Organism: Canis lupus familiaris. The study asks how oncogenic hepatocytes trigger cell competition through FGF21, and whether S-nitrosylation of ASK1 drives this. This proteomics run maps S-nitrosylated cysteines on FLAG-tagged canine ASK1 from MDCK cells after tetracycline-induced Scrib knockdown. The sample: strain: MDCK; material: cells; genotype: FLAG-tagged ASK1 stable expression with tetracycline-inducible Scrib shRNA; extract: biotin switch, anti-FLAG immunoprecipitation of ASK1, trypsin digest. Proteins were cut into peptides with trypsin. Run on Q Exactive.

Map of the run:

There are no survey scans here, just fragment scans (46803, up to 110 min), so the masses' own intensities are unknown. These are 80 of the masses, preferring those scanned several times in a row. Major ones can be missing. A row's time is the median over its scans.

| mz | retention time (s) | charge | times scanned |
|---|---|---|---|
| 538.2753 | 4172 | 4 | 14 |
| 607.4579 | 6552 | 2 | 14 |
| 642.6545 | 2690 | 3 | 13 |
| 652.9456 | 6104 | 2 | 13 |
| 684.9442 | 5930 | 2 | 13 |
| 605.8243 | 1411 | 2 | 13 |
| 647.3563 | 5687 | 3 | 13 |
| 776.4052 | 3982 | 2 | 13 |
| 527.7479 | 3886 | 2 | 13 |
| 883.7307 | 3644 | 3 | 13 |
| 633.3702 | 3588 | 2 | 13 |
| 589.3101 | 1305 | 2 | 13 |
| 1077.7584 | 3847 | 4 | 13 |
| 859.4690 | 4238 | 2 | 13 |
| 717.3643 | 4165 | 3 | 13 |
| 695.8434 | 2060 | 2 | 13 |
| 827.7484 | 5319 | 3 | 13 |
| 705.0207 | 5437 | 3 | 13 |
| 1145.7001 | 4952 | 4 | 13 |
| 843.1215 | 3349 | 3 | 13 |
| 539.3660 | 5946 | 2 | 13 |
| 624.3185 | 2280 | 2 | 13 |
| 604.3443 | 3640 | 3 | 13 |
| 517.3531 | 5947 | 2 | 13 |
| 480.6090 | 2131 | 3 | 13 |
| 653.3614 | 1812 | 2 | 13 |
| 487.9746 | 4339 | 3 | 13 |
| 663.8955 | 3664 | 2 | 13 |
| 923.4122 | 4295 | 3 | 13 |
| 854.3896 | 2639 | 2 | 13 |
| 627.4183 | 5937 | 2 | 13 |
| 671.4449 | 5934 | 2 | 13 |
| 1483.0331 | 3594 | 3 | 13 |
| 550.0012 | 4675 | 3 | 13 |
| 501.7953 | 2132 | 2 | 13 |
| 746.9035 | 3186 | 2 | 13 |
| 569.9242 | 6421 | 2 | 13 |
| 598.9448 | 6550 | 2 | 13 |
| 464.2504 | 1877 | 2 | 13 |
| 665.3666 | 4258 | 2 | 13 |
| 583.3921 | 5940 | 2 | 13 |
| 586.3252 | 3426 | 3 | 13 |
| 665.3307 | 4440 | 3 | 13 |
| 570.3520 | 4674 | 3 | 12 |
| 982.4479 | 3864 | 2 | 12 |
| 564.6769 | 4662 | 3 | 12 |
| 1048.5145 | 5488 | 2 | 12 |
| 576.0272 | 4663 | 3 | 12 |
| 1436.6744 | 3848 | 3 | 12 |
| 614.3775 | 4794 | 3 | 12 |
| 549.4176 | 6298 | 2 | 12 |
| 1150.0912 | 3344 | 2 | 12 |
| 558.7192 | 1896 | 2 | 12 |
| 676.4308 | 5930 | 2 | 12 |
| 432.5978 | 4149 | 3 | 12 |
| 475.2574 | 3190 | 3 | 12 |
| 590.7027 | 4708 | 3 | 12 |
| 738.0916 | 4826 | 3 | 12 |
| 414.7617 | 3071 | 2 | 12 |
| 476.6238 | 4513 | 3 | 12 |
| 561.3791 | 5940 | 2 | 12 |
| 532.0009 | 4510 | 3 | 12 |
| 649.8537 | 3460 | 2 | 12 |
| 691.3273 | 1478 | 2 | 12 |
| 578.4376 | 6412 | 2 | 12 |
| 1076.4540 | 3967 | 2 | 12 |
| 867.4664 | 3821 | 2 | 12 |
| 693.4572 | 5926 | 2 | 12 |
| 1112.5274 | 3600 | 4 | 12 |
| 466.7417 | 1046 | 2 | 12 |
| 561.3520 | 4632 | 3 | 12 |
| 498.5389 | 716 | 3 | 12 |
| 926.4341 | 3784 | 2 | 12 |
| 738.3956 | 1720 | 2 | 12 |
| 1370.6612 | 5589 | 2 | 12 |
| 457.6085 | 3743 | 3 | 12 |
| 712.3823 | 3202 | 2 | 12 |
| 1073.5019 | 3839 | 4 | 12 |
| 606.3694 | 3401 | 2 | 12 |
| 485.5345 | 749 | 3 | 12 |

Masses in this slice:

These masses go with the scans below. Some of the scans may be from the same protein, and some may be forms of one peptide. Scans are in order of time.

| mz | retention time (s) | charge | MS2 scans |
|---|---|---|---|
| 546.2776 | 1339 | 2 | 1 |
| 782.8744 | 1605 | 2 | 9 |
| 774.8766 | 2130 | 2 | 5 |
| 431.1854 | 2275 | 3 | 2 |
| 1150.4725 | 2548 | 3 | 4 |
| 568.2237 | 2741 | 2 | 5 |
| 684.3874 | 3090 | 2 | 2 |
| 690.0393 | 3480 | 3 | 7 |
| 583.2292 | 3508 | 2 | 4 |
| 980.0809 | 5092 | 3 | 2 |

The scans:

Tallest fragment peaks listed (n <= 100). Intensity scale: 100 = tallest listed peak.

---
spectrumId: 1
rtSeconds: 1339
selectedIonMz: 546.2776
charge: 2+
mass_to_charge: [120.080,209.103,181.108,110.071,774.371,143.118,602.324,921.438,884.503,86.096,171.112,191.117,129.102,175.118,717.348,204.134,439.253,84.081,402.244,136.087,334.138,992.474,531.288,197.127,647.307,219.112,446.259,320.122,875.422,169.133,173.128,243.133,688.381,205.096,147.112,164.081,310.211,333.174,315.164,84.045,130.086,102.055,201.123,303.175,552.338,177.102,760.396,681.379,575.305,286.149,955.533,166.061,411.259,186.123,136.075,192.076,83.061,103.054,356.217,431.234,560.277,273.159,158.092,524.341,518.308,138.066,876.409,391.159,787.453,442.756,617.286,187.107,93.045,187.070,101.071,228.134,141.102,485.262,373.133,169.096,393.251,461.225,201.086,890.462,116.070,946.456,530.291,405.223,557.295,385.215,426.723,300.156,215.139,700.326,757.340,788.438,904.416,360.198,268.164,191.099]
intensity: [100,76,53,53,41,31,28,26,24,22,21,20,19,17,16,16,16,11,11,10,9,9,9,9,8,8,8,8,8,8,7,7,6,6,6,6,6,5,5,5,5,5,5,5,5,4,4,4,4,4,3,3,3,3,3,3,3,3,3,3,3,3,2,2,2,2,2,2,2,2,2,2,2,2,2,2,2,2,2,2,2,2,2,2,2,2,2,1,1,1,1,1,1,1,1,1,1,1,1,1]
Candidate: VAFGDAEVQR
How sure: near certain
Interpreted peaks: y1 175.118, y2 303.175, y3 402.244, y4 531.288, y5 602.324, y6 717.348, y7 774.371, y8 921.438, y8(2+) 461.225, y9 992.474, b2 171.112, y1-NH3 158.092, y2-NH3 286.149, y3-NH3 385.215, y6-NH3 700.326, y7-NH3 757.340, y8-NH3 904.416, a2 143.118, internal-AEV 300.156, internal-FGD 320.122, internal-GDAE 373.133, internal-AFGD 391.159, imm. E-H2O 84.045, imm. Q 101.071, imm. E 102.055, imm. F 120.080
Probable co-eluting peptide: HAPVLELEGK, charge 2, m/z 546.81; its peaks: y1 147.112, y2 204.134, b2 209.103, y3 333.174, b4 405.223, y4 446.259, b5 518.308, y5 575.305, y6 688.381, y7 787.453, y8 884.503

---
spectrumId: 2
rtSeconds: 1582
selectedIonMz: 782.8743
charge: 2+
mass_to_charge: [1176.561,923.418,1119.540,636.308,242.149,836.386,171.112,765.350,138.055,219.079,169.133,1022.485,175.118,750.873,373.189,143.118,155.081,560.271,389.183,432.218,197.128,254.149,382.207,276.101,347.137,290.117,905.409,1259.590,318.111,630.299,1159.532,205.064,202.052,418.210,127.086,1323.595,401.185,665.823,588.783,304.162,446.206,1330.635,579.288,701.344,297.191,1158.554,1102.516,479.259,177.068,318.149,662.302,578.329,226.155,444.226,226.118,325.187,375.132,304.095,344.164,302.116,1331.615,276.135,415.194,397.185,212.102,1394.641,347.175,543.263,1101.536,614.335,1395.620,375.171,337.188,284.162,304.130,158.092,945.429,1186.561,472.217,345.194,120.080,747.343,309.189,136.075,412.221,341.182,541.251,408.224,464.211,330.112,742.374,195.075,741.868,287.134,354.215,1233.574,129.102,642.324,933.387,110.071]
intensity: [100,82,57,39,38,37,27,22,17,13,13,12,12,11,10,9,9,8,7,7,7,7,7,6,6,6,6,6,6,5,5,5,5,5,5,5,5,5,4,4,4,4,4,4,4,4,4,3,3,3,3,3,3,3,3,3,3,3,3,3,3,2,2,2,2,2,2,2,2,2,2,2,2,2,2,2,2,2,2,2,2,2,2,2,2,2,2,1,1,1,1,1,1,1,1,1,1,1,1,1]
Candidate: VAAM(ox)GPVSAEGFQER
How sure: near certain
Interpreted peaks: y1 175.118, y2 304.162, y3 432.218, y4 579.288, y5 636.308, y6 765.350, y7 836.386, y8 923.418, y9 1022.485, y10 1119.540, y10(2+) 560.271, y11 1176.561, y11(2+) 588.783, y12 1323.595, y12(2+) 662.302, y13 1394.641, b2 171.112, b3 242.149, b4 389.183, b5 446.206, b6 543.263, b7 642.324, y1-NH3 158.092, y2-NH3 287.134, y3-NH3 415.194, y6-H2O 747.343, y8-H2O 905.409, y10-H2O 1101.536, y10-NH3 1102.516, y11-H2O 1158.554, y11-NH3 1159.532, y12-CH4SO 1259.590, y12-CH4SO(2+) 630.299, y13-CH4SO 1330.635, b4-CH4SO 325.187, b5-CH4SO 382.207, b6-CH4SO 479.259, b7-CH4SO 578.329, a2 143.118, a5 418.210, a7 614.335, precursor-CH4SO(2+) 750.873, internal-GP-CO 127.086, internal-GP 155.081, internal-PV-CO 169.133, internal-M(ox)G-CO 177.068, internal-PV 197.128, internal-M(ox)G 205.064, internal-AM(ox) 219.079, internal-GPV 254.149, internal-AM(ox)G 276.101, internal-FQ 276.135, internal-AAM(ox) 290.117, internal-M(ox)GP 302.116, internal-GPVS 341.182, internal-AAM(ox)G 347.137, internal-M(ox)GPV 401.185, imm. F 120.080

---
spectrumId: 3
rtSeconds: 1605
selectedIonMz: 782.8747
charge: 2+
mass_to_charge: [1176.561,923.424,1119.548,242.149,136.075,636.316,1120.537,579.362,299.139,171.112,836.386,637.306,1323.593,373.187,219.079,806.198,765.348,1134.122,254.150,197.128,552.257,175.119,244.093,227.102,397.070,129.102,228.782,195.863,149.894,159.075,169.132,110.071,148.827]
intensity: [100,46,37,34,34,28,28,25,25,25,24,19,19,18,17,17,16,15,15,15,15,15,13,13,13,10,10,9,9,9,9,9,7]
The same precursor as scan 2 and at about the same time. Recurring here: that scan's b3, y1, y6, y7, y8, y10, y11 and y12.
Candidate: VAAM(ox)GPVSAEGFQER
How sure: near certain
Interpreted peaks: y1 175.119, y6 765.348, y7 836.386, y8 923.424, y10 1119.548, y11 1176.561, y12 1323.593, b2 171.112, b3 242.149, internal-SA 159.075, internal-PV-CO 169.132, internal-PV 197.128, internal-AM(ox) 219.079, internal-GPV 254.150

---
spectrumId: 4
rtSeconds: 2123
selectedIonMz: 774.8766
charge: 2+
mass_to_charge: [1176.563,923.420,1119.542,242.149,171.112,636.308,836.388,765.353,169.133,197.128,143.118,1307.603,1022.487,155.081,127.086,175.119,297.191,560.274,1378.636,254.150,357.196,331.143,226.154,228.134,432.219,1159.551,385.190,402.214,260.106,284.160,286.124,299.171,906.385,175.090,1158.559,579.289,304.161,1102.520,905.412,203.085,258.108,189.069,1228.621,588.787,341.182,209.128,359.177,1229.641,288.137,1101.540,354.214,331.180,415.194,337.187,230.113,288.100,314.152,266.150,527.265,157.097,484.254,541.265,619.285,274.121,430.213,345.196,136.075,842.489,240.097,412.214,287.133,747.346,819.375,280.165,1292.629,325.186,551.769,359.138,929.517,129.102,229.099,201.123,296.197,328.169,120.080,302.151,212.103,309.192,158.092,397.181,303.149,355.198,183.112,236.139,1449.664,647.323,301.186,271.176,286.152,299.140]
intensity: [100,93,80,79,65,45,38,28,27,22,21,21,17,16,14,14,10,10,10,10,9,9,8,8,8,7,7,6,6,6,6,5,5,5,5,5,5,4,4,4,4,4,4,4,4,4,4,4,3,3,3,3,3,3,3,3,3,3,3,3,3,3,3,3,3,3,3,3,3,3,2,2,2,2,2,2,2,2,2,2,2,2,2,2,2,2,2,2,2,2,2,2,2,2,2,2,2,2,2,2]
Relative to scan 2, this peptide measures about 16.00 Da lighter. Shared peaks include that scan's y6, y7, y8, y9, y10, y10(2+), y11 and y11(2+). Moved by the same mass: scan 2's b5 to 430.213, b6 to 527.265, y12 to 1307.603, y13 to 1378.636.
Candidate: VAAMGPVSAEGFQER
How sure: near certain
Interpreted peaks: y1 175.119, y2 304.161, y3 432.219, y4 579.289, y5 636.308, y6 765.353, y7 836.388, y8 923.420, y9 1022.487, y10 1119.542, y10(2+) 560.274, y11 1176.563, y11(2+) 588.787, y12 1307.603, y13 1378.636, y14 1449.664, b2 171.112, b3 242.149, b5 430.213, b6 527.265, y1-NH3 158.092, y2-H2O 286.152, y2-NH3 287.133, y3-NH3 415.194, y5-NH3 619.285, y6-H2O 747.346, y8-H2O 905.412, y8-NH3 906.385, y10-H2O 1101.540, y10-NH3 1102.520, y11-H2O 1158.559, a2 143.118, a5 402.214, internal-GP-CO 127.086, internal-GP 155.081, internal-PV-CO 169.133, internal-AM-CO 175.090, internal-MG 189.069, internal-PV 197.128, internal-AM 203.085, internal-QE-CO 230.113, internal-QE-H2O 240.097, internal-GPV 254.150, internal-QE 258.108, internal-AMG 260.106, internal-PVS-H2O 266.150, internal-AAM 274.121, internal-PVS 284.160, internal-MGP 286.124, internal-AAMG 331.143, internal-GPVS 341.182, internal-PVSA 355.198, internal-MGPV 385.190, internal-PVSAEG 541.265, imm. F 120.080

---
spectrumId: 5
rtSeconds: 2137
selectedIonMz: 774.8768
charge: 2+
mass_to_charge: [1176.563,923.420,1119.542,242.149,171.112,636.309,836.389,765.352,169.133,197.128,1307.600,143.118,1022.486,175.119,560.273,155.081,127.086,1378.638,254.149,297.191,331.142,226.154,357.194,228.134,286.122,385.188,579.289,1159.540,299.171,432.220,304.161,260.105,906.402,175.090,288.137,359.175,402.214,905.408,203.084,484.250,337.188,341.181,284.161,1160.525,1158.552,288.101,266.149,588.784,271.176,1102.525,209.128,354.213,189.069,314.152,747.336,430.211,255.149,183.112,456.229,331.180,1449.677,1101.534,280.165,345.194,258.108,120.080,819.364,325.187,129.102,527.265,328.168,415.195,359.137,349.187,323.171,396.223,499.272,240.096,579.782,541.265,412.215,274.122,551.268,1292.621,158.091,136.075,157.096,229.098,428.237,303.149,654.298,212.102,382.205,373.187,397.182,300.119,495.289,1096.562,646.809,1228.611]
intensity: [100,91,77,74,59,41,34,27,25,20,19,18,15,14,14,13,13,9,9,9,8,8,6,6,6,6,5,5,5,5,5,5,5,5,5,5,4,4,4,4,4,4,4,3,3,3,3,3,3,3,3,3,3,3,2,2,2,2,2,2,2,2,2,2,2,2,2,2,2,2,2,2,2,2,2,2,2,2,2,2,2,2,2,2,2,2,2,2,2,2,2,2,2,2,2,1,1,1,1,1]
Same precursor as scan 4 and at about the same time. The peaks in common include scan 4's y9, y10, y10(2+), y11, y11(2+), y12, y13 and y14.
Candidate: VAAMGPVSAEGFQER
How sure: near certain
Interpreted peaks: y1 175.119, y2 304.161, y3 432.220, y4 579.289, y5 636.309, y6 765.352, y7 836.389, y8 923.420, y9 1022.486, y10 1119.542, y10(2+) 560.273, y11 1176.563, y11(2+) 588.784, y12 1307.600, y12(2+) 654.298, y13 1378.638, y14 1449.677, b2 171.112, b3 242.149, b4 373.187, b5 430.211, b6 527.265, y1-NH3 158.091, y3-NH3 415.195, y6-H2O 747.336, y7-NH3 819.364, y8-H2O 905.408, y10-H2O 1101.534, y10-H2O(2+) 551.268, y11-H2O 1158.552, y11-NH3 1159.540, y11-H2O(2+) 579.782, a2 143.118, a4 345.194, a5 402.214, a6 499.272, internal-GP-CO 127.086, internal-GP 155.081, internal-PV-CO 169.133, internal-AM-CO 175.090, internal-MG 189.069, internal-PV 197.128, internal-AM 203.084, internal-QE-H2O 240.096, internal-GPV 254.149, internal-QE 258.108, internal-AMG 260.105, internal-PVS-H2O 266.149, internal-AAM 274.122, internal-PVS 284.161, internal-MGP 286.122, internal-AAMG 331.142, internal-GPVS 341.181, internal-MGPV 385.188, imm. F 120.080

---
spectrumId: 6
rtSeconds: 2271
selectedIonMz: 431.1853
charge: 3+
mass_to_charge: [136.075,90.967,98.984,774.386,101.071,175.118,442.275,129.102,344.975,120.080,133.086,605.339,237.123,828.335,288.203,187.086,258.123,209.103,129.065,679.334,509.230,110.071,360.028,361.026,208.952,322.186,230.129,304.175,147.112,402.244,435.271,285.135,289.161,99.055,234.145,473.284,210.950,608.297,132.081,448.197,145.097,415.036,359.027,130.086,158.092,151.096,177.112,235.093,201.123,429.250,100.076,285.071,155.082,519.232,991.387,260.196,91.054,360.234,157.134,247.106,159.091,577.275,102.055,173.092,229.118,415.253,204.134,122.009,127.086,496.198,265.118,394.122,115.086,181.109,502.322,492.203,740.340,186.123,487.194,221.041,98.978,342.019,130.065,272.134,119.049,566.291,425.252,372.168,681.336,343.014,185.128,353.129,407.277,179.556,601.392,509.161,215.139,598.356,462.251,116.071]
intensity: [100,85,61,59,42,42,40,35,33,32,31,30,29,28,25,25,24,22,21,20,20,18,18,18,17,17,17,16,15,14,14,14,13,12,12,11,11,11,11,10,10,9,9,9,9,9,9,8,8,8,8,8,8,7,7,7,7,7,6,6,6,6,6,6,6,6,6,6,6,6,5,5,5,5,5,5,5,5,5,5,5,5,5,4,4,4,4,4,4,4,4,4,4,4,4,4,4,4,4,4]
Candidate: GAATYC[+45.9877]AVC[+45.9877]GKR
How sure: very likely
Interpreted peaks: y1 175.118, y3 360.234, y4 509.230, y5 608.297, y6 679.334, y7 828.335, y8 991.387, y8(2+) 496.198, b2 129.065, y1-NH3 158.092, y4-NH3 492.203, a2 101.071, imm. Y 136.075

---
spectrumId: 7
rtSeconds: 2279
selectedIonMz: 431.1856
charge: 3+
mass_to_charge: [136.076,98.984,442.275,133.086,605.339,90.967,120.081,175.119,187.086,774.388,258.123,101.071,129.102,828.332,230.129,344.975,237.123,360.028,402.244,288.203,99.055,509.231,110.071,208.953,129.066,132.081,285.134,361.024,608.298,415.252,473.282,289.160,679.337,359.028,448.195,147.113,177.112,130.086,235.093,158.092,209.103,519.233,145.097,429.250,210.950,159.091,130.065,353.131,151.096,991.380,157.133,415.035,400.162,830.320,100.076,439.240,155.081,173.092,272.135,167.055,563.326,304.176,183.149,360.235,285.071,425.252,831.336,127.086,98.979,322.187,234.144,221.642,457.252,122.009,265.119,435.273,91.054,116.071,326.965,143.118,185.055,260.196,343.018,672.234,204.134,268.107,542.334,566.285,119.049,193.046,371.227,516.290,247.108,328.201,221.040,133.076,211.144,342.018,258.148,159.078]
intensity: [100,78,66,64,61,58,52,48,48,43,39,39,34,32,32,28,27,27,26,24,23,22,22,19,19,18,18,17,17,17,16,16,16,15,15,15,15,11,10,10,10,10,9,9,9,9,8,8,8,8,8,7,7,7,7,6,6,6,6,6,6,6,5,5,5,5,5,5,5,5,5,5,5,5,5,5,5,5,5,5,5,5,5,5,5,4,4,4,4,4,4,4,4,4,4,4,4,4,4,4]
Same precursor as scan 6 and at about the same time. The peaks in common include scan 6's b2, y1, y3, y4, y5, y6 and y7.
Candidate: GAATYC[+45.9877]AVC[+45.9877]GKR
How sure: very likely
Interpreted peaks: y1 175.119, y3 360.235, y4 509.231, y5 608.298, y6 679.337, y7 828.332, b2 129.066, y1-NH3 158.092, a2 101.071, imm. Y 136.076

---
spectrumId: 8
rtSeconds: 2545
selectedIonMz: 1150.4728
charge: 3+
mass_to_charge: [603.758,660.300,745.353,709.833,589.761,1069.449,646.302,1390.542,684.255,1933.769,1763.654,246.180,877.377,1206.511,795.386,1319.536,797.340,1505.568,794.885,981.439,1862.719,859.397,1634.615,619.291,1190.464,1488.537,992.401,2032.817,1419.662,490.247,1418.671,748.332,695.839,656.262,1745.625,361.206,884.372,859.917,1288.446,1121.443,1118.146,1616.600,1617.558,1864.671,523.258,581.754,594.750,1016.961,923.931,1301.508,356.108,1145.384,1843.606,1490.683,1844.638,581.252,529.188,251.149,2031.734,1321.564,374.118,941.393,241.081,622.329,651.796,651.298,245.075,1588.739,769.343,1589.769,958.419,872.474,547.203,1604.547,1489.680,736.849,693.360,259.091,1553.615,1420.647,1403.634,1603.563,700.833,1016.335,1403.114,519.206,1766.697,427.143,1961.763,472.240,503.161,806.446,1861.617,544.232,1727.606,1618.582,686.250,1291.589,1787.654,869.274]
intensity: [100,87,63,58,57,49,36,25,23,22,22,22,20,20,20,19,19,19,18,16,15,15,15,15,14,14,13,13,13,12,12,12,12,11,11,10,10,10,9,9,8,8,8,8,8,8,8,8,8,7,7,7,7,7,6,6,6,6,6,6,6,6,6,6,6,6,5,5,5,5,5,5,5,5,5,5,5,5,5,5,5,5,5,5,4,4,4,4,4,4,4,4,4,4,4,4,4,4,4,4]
Candidate: C[+45.9877]GSGPVHISGQHLVAVEEDAES[+79.9663]EDEEEEDVK
How sure: very likely
Interpreted peaks: y2 246.180, y3 361.206, y4 490.247, y5 619.291, y6 748.332, y7 877.377, y8 992.401, y9 1121.443, y10 1288.446, y12 1488.537, y13 1603.563, y15 1861.617, y17 2031.734, b6 547.203, b7 684.255, b8 797.340, b9 884.372, b10 941.393, b11 1069.449, b12 1206.511, b12(2+) 603.758, b13(2+) 660.300, b14 1418.671, b14(2+) 709.833, b15 1489.680, b15(2+) 745.353, b16(2+) 794.885, b17(2+) 859.397, b18(2+) 923.931, b19(2+) 981.439, b20(2+) 1016.961, y4-H2O 472.240, y10-H3PO4 1190.464, y12-H3PO4 1390.542, y13-H3PO4 1505.568, y14-H3PO4 1634.615, y15-H3PO4 1763.654, y15-H2O 1843.606, y16-H3PO4 1862.719, y17-H3PO4 1933.769, y18-H3PO4 2032.817, y25-H3PO4(2+) 1403.114, b6-H2O 529.188, b12-H2O(2+) 594.750, b13-H2O(2+) 651.298, b14-H2O(2+) 700.833, b15-NH3(2+) 736.849, b29-H3PO4(2+) 1553.615, a6 519.206, a7 656.262, a8 769.343, internal-EE-H2O 241.081, internal-ED 245.075, internal-HI 251.149, internal-EE 259.091, internal-EED-H2O 356.108, internal-EED 374.118, internal-EDEE 503.161, b13-H2O(2+) 13C 651.796, b16(2+) 13C 795.386, b14 13C 1419.662, b15 13C 1490.683

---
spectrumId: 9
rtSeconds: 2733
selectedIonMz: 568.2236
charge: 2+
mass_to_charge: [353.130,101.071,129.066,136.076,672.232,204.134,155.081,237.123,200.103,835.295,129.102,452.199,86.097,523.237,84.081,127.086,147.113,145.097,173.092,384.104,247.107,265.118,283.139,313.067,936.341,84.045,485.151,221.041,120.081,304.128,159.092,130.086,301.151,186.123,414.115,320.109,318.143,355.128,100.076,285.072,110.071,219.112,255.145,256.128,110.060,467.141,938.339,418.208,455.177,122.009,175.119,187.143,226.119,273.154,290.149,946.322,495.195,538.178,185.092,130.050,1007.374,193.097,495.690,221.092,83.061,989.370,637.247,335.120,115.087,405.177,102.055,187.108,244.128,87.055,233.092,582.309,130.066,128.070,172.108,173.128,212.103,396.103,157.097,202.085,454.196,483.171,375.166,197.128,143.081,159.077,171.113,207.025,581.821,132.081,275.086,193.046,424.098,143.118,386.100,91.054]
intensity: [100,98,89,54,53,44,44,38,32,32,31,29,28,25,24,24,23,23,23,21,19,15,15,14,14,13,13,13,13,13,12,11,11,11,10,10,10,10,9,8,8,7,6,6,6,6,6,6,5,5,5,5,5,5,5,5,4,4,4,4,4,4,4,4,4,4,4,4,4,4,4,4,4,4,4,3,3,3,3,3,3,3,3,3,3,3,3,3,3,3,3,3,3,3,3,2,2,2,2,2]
Compared with scan 6, the neutral mass is about 156.10 Da lighter. Recurring here: scan 6's b2. Shifted by that mass: scan 6's y3 to 204.134 (y2 here), y4 to 353.130 (y3 here), y5 to 452.199 (y4 here), y6 to 523.237 (y5 here), y7 to 672.232 (y6 here).
Candidate: GAATYC[+45.9877]AVC[+45.9877]GK
How sure: very likely
Interpreted peaks: y1 147.113, y2 204.134, y3 353.130, y4 452.199, y5 523.237, y6 672.232, y7 835.295, y8 936.341, y9 1007.374, b2 129.066, b3 200.103, b4 301.151, y1-H2O 129.102, y1-NH3 130.086, y2-H2O 186.123, y2-NH3 187.108, y3-H2O 335.120, y9-H2O 989.370, b4-H2O 283.139, a2 101.071, a3 172.108, a4 273.154, internal-AA-CO 115.087, internal-AA 143.081, internal-AV-CO 143.118, internal-AT-CO 145.097, internal-AT-H2O 155.081, internal-AV 171.113, internal-AT 173.092, internal-C[+45.9877]A-CO 193.046, internal-C[+45.9877]G 207.025, internal-C[+45.9877]A 221.041, internal-AAT-H2O 226.119, internal-TY-CO 237.123, internal-AAT 244.128, internal-TY-H2O 247.107, internal-TY 265.118, internal-YC[+45.9877]-CO 285.072, internal-YC[+45.9877] 313.067, internal-C[+45.9877]AV 320.109, internal-YC[+45.9877]A 384.104, internal-TYC[+45.9877]-H2O 396.103, internal-TYC[+45.9877] 414.115, internal-YC[+45.9877]AV 483.171, internal-ATYC[+45.9877] 485.151, imm. K-NH3 84.081, imm. Y 136.076

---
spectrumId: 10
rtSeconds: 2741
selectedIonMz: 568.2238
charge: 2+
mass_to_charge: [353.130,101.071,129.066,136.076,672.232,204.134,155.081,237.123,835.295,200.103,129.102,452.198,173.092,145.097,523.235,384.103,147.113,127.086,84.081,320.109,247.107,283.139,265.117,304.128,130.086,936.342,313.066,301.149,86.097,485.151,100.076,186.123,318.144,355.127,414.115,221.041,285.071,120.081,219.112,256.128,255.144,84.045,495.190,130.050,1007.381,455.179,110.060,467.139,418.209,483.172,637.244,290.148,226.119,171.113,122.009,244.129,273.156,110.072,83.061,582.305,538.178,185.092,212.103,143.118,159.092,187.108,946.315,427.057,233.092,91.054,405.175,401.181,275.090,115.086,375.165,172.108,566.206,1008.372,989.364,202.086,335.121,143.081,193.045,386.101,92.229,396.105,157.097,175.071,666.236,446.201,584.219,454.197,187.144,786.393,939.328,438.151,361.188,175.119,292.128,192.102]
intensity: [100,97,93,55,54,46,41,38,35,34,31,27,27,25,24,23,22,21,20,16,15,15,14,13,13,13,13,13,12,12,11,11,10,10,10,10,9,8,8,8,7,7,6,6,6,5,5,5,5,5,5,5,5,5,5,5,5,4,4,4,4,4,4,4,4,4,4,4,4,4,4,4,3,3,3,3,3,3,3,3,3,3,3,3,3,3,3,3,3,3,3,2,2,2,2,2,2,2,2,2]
Same precursor as scan 9 and at about the same time. Shared peaks include that scan's y2, y3, y4, y5, y6, y7, y8 and y9.
Candidate: GAATYC[+45.9877]AVC[+45.9877]GK
How sure: very likely
Interpreted peaks: y1 147.113, y2 204.134, y3 353.130, y4 452.198, y5 523.235, y6 672.232, y7 835.295, y8 936.342, y9 1007.381, b2 129.066, b3 200.103, b4 301.149, y1-H2O 129.102, y1-NH3 130.086, y2-H2O 186.123, y2-NH3 187.108, y3-H2O 335.121, y9-H2O 989.364, y9-H2O(2+) 495.190, b4-H2O 283.139, b5-H2O 446.201, b7-H2O 666.236, a2 101.071, a3 172.108, a4 273.156, internal-AA-CO 115.086, internal-AA 143.081, internal-AV-CO 143.118, internal-AT-CO 145.097, internal-AT-H2O 155.081, internal-AV 171.113, internal-AT 173.092, internal-C[+45.9877]A-CO 193.045, internal-C[+45.9877]A 221.041, internal-AAT-H2O 226.119, internal-TY-CO 237.123, internal-AAT 244.129, internal-TY-H2O 247.107, internal-TY 265.117, internal-YC[+45.9877]-CO 285.071, internal-YC[+45.9877] 313.066, internal-C[+45.9877]AV 320.109, internal-YC[+45.9877]A 384.103, internal-TYC[+45.9877]-H2O 396.105, internal-TYC[+45.9877] 414.115, internal-YC[+45.9877]AV 483.172, internal-ATYC[+45.9877] 485.151, imm. K-NH3 84.081, imm. Y 136.076

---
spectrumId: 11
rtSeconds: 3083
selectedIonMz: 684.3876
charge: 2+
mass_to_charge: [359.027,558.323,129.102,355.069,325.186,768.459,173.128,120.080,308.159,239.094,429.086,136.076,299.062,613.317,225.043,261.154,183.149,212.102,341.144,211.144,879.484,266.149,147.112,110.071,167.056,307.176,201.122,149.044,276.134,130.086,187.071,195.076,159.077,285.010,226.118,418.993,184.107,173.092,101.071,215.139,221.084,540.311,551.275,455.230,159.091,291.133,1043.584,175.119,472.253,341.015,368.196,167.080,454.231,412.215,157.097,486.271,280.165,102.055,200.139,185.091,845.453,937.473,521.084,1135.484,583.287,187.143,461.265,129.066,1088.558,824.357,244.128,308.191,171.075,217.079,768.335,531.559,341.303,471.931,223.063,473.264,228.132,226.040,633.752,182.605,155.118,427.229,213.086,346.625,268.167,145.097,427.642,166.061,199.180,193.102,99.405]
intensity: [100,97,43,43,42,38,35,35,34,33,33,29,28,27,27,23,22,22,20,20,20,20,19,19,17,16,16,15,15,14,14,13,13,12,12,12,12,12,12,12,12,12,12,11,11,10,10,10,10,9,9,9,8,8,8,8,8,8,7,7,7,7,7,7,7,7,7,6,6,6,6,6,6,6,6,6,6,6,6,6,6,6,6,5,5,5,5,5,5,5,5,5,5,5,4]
Candidate: NPLFQPIPSLNK
How sure: near certain
Interpreted peaks: y1 147.112, y2 261.154, y5 558.323, y7 768.459, y9 1043.584, b2 212.102, b3 325.186, b4 472.253, y1-H2O 129.102, y1-NH3 130.086, y2-NH3 244.128, y5-H2O 540.311, y8-NH3 879.484, b2-NH3 195.076, b3-H2O 307.176, b3-NH3 308.159, b4-NH3 455.230, b5-NH3 583.287, a2 184.107, internal-PSLN 412.215, internal-PLFQ 486.271, imm. Q 101.071, imm. F 120.080

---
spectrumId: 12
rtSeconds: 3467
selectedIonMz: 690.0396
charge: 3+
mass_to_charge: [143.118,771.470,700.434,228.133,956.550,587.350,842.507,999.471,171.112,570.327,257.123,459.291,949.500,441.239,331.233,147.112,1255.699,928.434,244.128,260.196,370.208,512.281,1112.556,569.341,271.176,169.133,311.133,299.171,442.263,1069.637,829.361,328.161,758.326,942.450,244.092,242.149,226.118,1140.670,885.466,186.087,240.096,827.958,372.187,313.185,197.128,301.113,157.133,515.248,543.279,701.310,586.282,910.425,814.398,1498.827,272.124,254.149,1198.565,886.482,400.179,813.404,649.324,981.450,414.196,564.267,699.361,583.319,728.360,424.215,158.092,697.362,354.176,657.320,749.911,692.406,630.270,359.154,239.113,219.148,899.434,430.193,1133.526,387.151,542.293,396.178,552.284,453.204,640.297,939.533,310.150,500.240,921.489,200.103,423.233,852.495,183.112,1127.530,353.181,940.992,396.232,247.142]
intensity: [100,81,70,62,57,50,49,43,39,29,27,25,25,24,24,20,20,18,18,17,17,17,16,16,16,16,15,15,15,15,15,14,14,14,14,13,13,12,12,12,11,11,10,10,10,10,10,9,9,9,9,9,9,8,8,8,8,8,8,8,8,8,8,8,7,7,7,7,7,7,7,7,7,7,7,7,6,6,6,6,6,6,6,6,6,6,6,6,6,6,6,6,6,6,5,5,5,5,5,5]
Candidate: GLGADGVDKDALNAAIQQAIK
How sure: near certain
Interpreted peaks: y1 147.112, y2 260.196, y3 331.233, y4 459.291, y5 587.350, y6 700.434, y7 771.470, y8 842.507, y9 956.550, y10 1069.637, y11 1140.670, y12 1255.699, y13(2+) 692.406, y14 1498.827, y14(2+) 749.911, y16(2+) 827.958, y17(2+) 885.466, y19(2+) 949.500, b2 171.112, b3 228.133, b4 299.171, b5 414.196, b9 813.404, b10 928.434, b11 999.471, b11(2+) 500.240, b12 1112.556, b14(2+) 649.324, y4-NH3 442.263, y5-NH3 570.327, y19-NH3(2+) 940.992, b6-H2O 453.204, b10-H2O 910.425, a2 143.118, a4 271.176, internal-NA-CO 158.092, internal-NA 186.087, internal-QA 200.103, internal-IQ 242.149, internal-GAD 244.092, internal-DK 244.128, internal-QQ 257.123, internal-DGV 272.124, internal-GADG 301.113, internal-AIQ 313.185, internal-QQA 328.161, internal-DKD 359.154, internal-IQQ 370.208, internal-DGVD 387.151, internal-DKDA 430.193

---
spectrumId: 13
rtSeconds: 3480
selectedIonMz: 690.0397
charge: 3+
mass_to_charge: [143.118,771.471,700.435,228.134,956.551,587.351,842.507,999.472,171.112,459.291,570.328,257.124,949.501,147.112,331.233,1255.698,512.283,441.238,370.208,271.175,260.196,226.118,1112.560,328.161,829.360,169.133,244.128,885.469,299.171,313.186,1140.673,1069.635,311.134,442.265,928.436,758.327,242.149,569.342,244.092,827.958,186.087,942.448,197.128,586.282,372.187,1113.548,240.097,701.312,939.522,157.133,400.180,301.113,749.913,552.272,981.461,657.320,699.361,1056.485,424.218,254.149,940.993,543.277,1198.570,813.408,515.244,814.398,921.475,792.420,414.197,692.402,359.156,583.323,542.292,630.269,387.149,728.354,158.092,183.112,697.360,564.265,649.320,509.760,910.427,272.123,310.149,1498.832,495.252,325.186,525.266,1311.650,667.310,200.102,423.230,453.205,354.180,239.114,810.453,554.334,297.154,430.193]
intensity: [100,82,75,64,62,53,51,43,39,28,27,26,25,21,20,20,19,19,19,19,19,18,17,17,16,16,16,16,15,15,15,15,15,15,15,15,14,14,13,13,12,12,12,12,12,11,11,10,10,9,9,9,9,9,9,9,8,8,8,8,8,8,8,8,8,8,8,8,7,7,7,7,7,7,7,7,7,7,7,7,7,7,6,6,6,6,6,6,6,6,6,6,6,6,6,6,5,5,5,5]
Same precursor as scan 12 and at about the same time. Recurring here: that scan's y11, y12, y13(2+), y14, y14(2+), y16(2+), y17(2+) and y19(2+).
Candidate: GLGADGVDKDALNAAIQQAIK
How sure: near certain
Interpreted peaks: y1 147.112, y2 260.196, y3 331.233, y4 459.291, y5 587.351, y6 700.435, y7 771.471, y8 842.507, y9 956.551, y10 1069.635, y11 1140.673, y12 1255.698, y13(2+) 692.402, y14 1498.832, y14(2+) 749.913, y16(2+) 827.958, y17(2+) 885.469, y19(2+) 949.501, b2 171.112, b3 228.134, b4 299.171, b5 414.197, b9 813.408, b10 928.436, b11 999.472, b12 1112.560, b14(2+) 649.320, y4-NH3 442.265, y5-NH3 570.328, y9-NH3 939.522, y19-NH3(2+) 940.993, b6-H2O 453.205, b7-H2O 552.272, b8-H2O 667.310, b10-H2O 910.427, b11-H2O 981.461, a2 143.118, a4 271.175, internal-NA-CO 158.092, internal-NA 186.087, internal-QA 200.102, internal-IQ 242.149, internal-GAD 244.092, internal-DK 244.128, internal-QQ 257.124, internal-DGV 272.123, internal-GADG 301.113, internal-AIQ 313.186, internal-QQA 328.161, internal-DKD 359.156, internal-IQQ 370.208, internal-DGVD 387.149, internal-DKDA 430.193

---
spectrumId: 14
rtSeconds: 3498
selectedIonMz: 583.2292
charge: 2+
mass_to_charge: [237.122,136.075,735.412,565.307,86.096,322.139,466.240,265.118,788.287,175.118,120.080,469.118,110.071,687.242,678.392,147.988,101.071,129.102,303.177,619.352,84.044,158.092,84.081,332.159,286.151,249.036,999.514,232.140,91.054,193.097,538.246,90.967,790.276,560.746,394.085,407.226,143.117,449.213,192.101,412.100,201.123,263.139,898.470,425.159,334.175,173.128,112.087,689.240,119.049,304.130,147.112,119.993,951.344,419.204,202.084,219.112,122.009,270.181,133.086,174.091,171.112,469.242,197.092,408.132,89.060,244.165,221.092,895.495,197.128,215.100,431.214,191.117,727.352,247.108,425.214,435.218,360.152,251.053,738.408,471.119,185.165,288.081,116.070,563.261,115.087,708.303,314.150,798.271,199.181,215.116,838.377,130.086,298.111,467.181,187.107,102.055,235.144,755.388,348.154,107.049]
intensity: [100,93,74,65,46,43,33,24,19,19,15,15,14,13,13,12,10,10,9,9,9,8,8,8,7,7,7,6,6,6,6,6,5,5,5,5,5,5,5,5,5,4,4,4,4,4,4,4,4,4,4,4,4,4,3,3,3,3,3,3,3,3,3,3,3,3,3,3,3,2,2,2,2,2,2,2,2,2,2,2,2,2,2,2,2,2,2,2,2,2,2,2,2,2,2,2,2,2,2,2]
Candidate: [+42.0106]-ATYTC[+45.9877]ITC[+45.9877]R
How sure: very likely
Interpreted peaks: y1 175.118, y3 425.159, y4 538.246, y5 687.242, y6 788.287, y7 951.344, b2 215.100, y1-NH3 158.092, y3-NH3 408.132, y7-H2O(2+) 467.181, b2-H2O 197.092, b3-H2O 360.152, a2 187.107, imm. L/I 86.096, imm. R-NH3 112.087, imm. Y 136.075

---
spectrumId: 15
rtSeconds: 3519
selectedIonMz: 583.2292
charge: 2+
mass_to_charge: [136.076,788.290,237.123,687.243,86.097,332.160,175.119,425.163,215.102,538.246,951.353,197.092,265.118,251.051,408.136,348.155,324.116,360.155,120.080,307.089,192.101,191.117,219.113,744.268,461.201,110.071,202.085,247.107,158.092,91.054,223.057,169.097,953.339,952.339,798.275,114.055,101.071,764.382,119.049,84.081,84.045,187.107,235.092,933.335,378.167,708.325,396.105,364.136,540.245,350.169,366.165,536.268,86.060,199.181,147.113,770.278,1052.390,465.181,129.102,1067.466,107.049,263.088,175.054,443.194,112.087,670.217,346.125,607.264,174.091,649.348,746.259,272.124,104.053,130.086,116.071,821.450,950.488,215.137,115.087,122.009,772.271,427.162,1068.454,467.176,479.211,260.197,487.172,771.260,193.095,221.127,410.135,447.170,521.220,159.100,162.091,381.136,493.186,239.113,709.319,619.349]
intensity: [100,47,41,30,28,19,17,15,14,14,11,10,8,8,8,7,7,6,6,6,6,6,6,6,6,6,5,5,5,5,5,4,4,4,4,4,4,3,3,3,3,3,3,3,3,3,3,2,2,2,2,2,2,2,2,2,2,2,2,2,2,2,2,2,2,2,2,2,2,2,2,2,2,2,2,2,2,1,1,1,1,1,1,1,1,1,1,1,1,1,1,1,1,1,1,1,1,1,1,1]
The same precursor as scan 14 and at about the same time. Shared peaks include that scan's b2, y1, y3, y4, y5, y6 and y7.
Candidate: [+42.0106]-ATYTC[+45.9877]ITC[+45.9877]R
How sure: very likely
Interpreted peaks: y1 175.119, y2 324.116, y3 425.163, y4 538.246, y5 687.243, y6 788.290, y7 951.353, b1 114.055, b2 215.102, b3 378.167, b4 479.211, y1-NH3 158.092, y2-NH3 307.089, y3-NH3 408.136, y4-NH3 521.220, y5-NH3 670.217, y6-H2O 770.278, y6-NH3 771.260, y7-H2O 933.335, y7-H2O(2+) 467.176, b2-H2O 197.092, b3-H2O 360.155, b4-H2O 461.201, a1 86.060, a2 187.107, a3 350.169, internal-IT 215.137, internal-TC[+45.9877]-CO 223.057, internal-C[+45.9877]I-CO 235.092, internal-TY-CO 237.123, internal-TY-H2O 247.107, internal-TC[+45.9877] 251.051, internal-C[+45.9877]I 263.088, internal-TY 265.118, internal-TC[+45.9877]I-H2O 346.125, internal-TYT-H2O 348.155, internal-TC[+45.9877]I 364.136, internal-TYT 366.165, internal-TC[+45.9877]IT 465.181, imm. L/I 86.097, imm. R-NH3 112.087, imm. Y 136.076

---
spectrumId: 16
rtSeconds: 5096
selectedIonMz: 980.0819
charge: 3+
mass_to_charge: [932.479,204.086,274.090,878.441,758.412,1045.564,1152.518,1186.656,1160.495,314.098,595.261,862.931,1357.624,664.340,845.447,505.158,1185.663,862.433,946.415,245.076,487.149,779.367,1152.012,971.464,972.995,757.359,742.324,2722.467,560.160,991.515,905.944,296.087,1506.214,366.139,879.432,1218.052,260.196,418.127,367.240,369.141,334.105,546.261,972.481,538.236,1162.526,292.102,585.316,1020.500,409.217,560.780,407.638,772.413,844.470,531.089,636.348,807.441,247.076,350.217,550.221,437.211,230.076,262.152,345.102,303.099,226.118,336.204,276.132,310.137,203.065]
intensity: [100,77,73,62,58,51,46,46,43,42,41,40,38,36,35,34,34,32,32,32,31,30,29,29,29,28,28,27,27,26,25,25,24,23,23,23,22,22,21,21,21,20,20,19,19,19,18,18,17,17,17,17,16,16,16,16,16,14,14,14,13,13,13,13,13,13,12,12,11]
Candidate: [+42.0106]-MEDSMDMDMSPLRPQNYLFGC[+45.9877]ELK
How sure: very likely
Interpreted peaks: y2 260.196, y4 538.236, y5 595.261, y6 742.324, y11 1357.624, y12(2+) 757.359, y14(2+) 862.433, y15(2+) 905.944, y16(2+) 971.464, y19(2+) 1152.012, b2 303.099, b3 418.127, b4 505.158, b4-H2O 487.149, internal-DSM 334.105, y14(2+) 13C 862.931, y19(2+) 13C 1152.518

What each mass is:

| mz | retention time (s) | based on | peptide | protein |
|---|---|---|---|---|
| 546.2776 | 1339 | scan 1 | VAFGDAEVQR | ZNF622 |
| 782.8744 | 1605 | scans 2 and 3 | VAAM(ox)GPVSAEGFQER | ZNF622 |
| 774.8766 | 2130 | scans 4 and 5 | VAAMGPVSAEGFQER | ZNF622 |
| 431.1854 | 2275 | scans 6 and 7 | GAATYC[+45.9877]AVC[+45.9877]GKR | ZNF622 |
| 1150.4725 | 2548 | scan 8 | C[+45.9877]GSGPVHISGQHLVAVEEDAES[+79.9663]EDEEEEDVK | NPM1 |
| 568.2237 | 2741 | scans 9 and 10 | GAATYC[+45.9877]AVC[+45.9877]GK | ZNF622 |
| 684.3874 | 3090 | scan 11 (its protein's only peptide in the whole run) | NPLFQPIPSLNK | HADH (rests on one peptide) |
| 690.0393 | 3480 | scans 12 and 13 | GLGADGVDKDALNAAIQQAIK | ZNF622 |
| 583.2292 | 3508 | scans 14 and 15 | [+42.0106]-ATYTC[+45.9877]ITC[+45.9877]R | ZNF622 |
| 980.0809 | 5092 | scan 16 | [+42.0106]-MEDSMDMDMSPLRPQNYLFGC[+45.9877]ELK | NPM1 |

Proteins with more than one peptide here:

- Scans 1, 2, 3, 4, 5, 6, 7, 9, 10, 12, 13, 14 and 15: 6 peptides of Cytoplasmic 60S subunit biogenesis factor ZNF622 (ZNF622, A0A8P0THT0). These scans cover residues 2-20, 36-50, 64-75 and 117-137 of its 579 residues.
- Scans 8 and 16: 2 peptides of Nucleophosmin (NPM1, A0A8C0PRY9). These scans cover residues 1-24 and 104-134 of its 294 residues.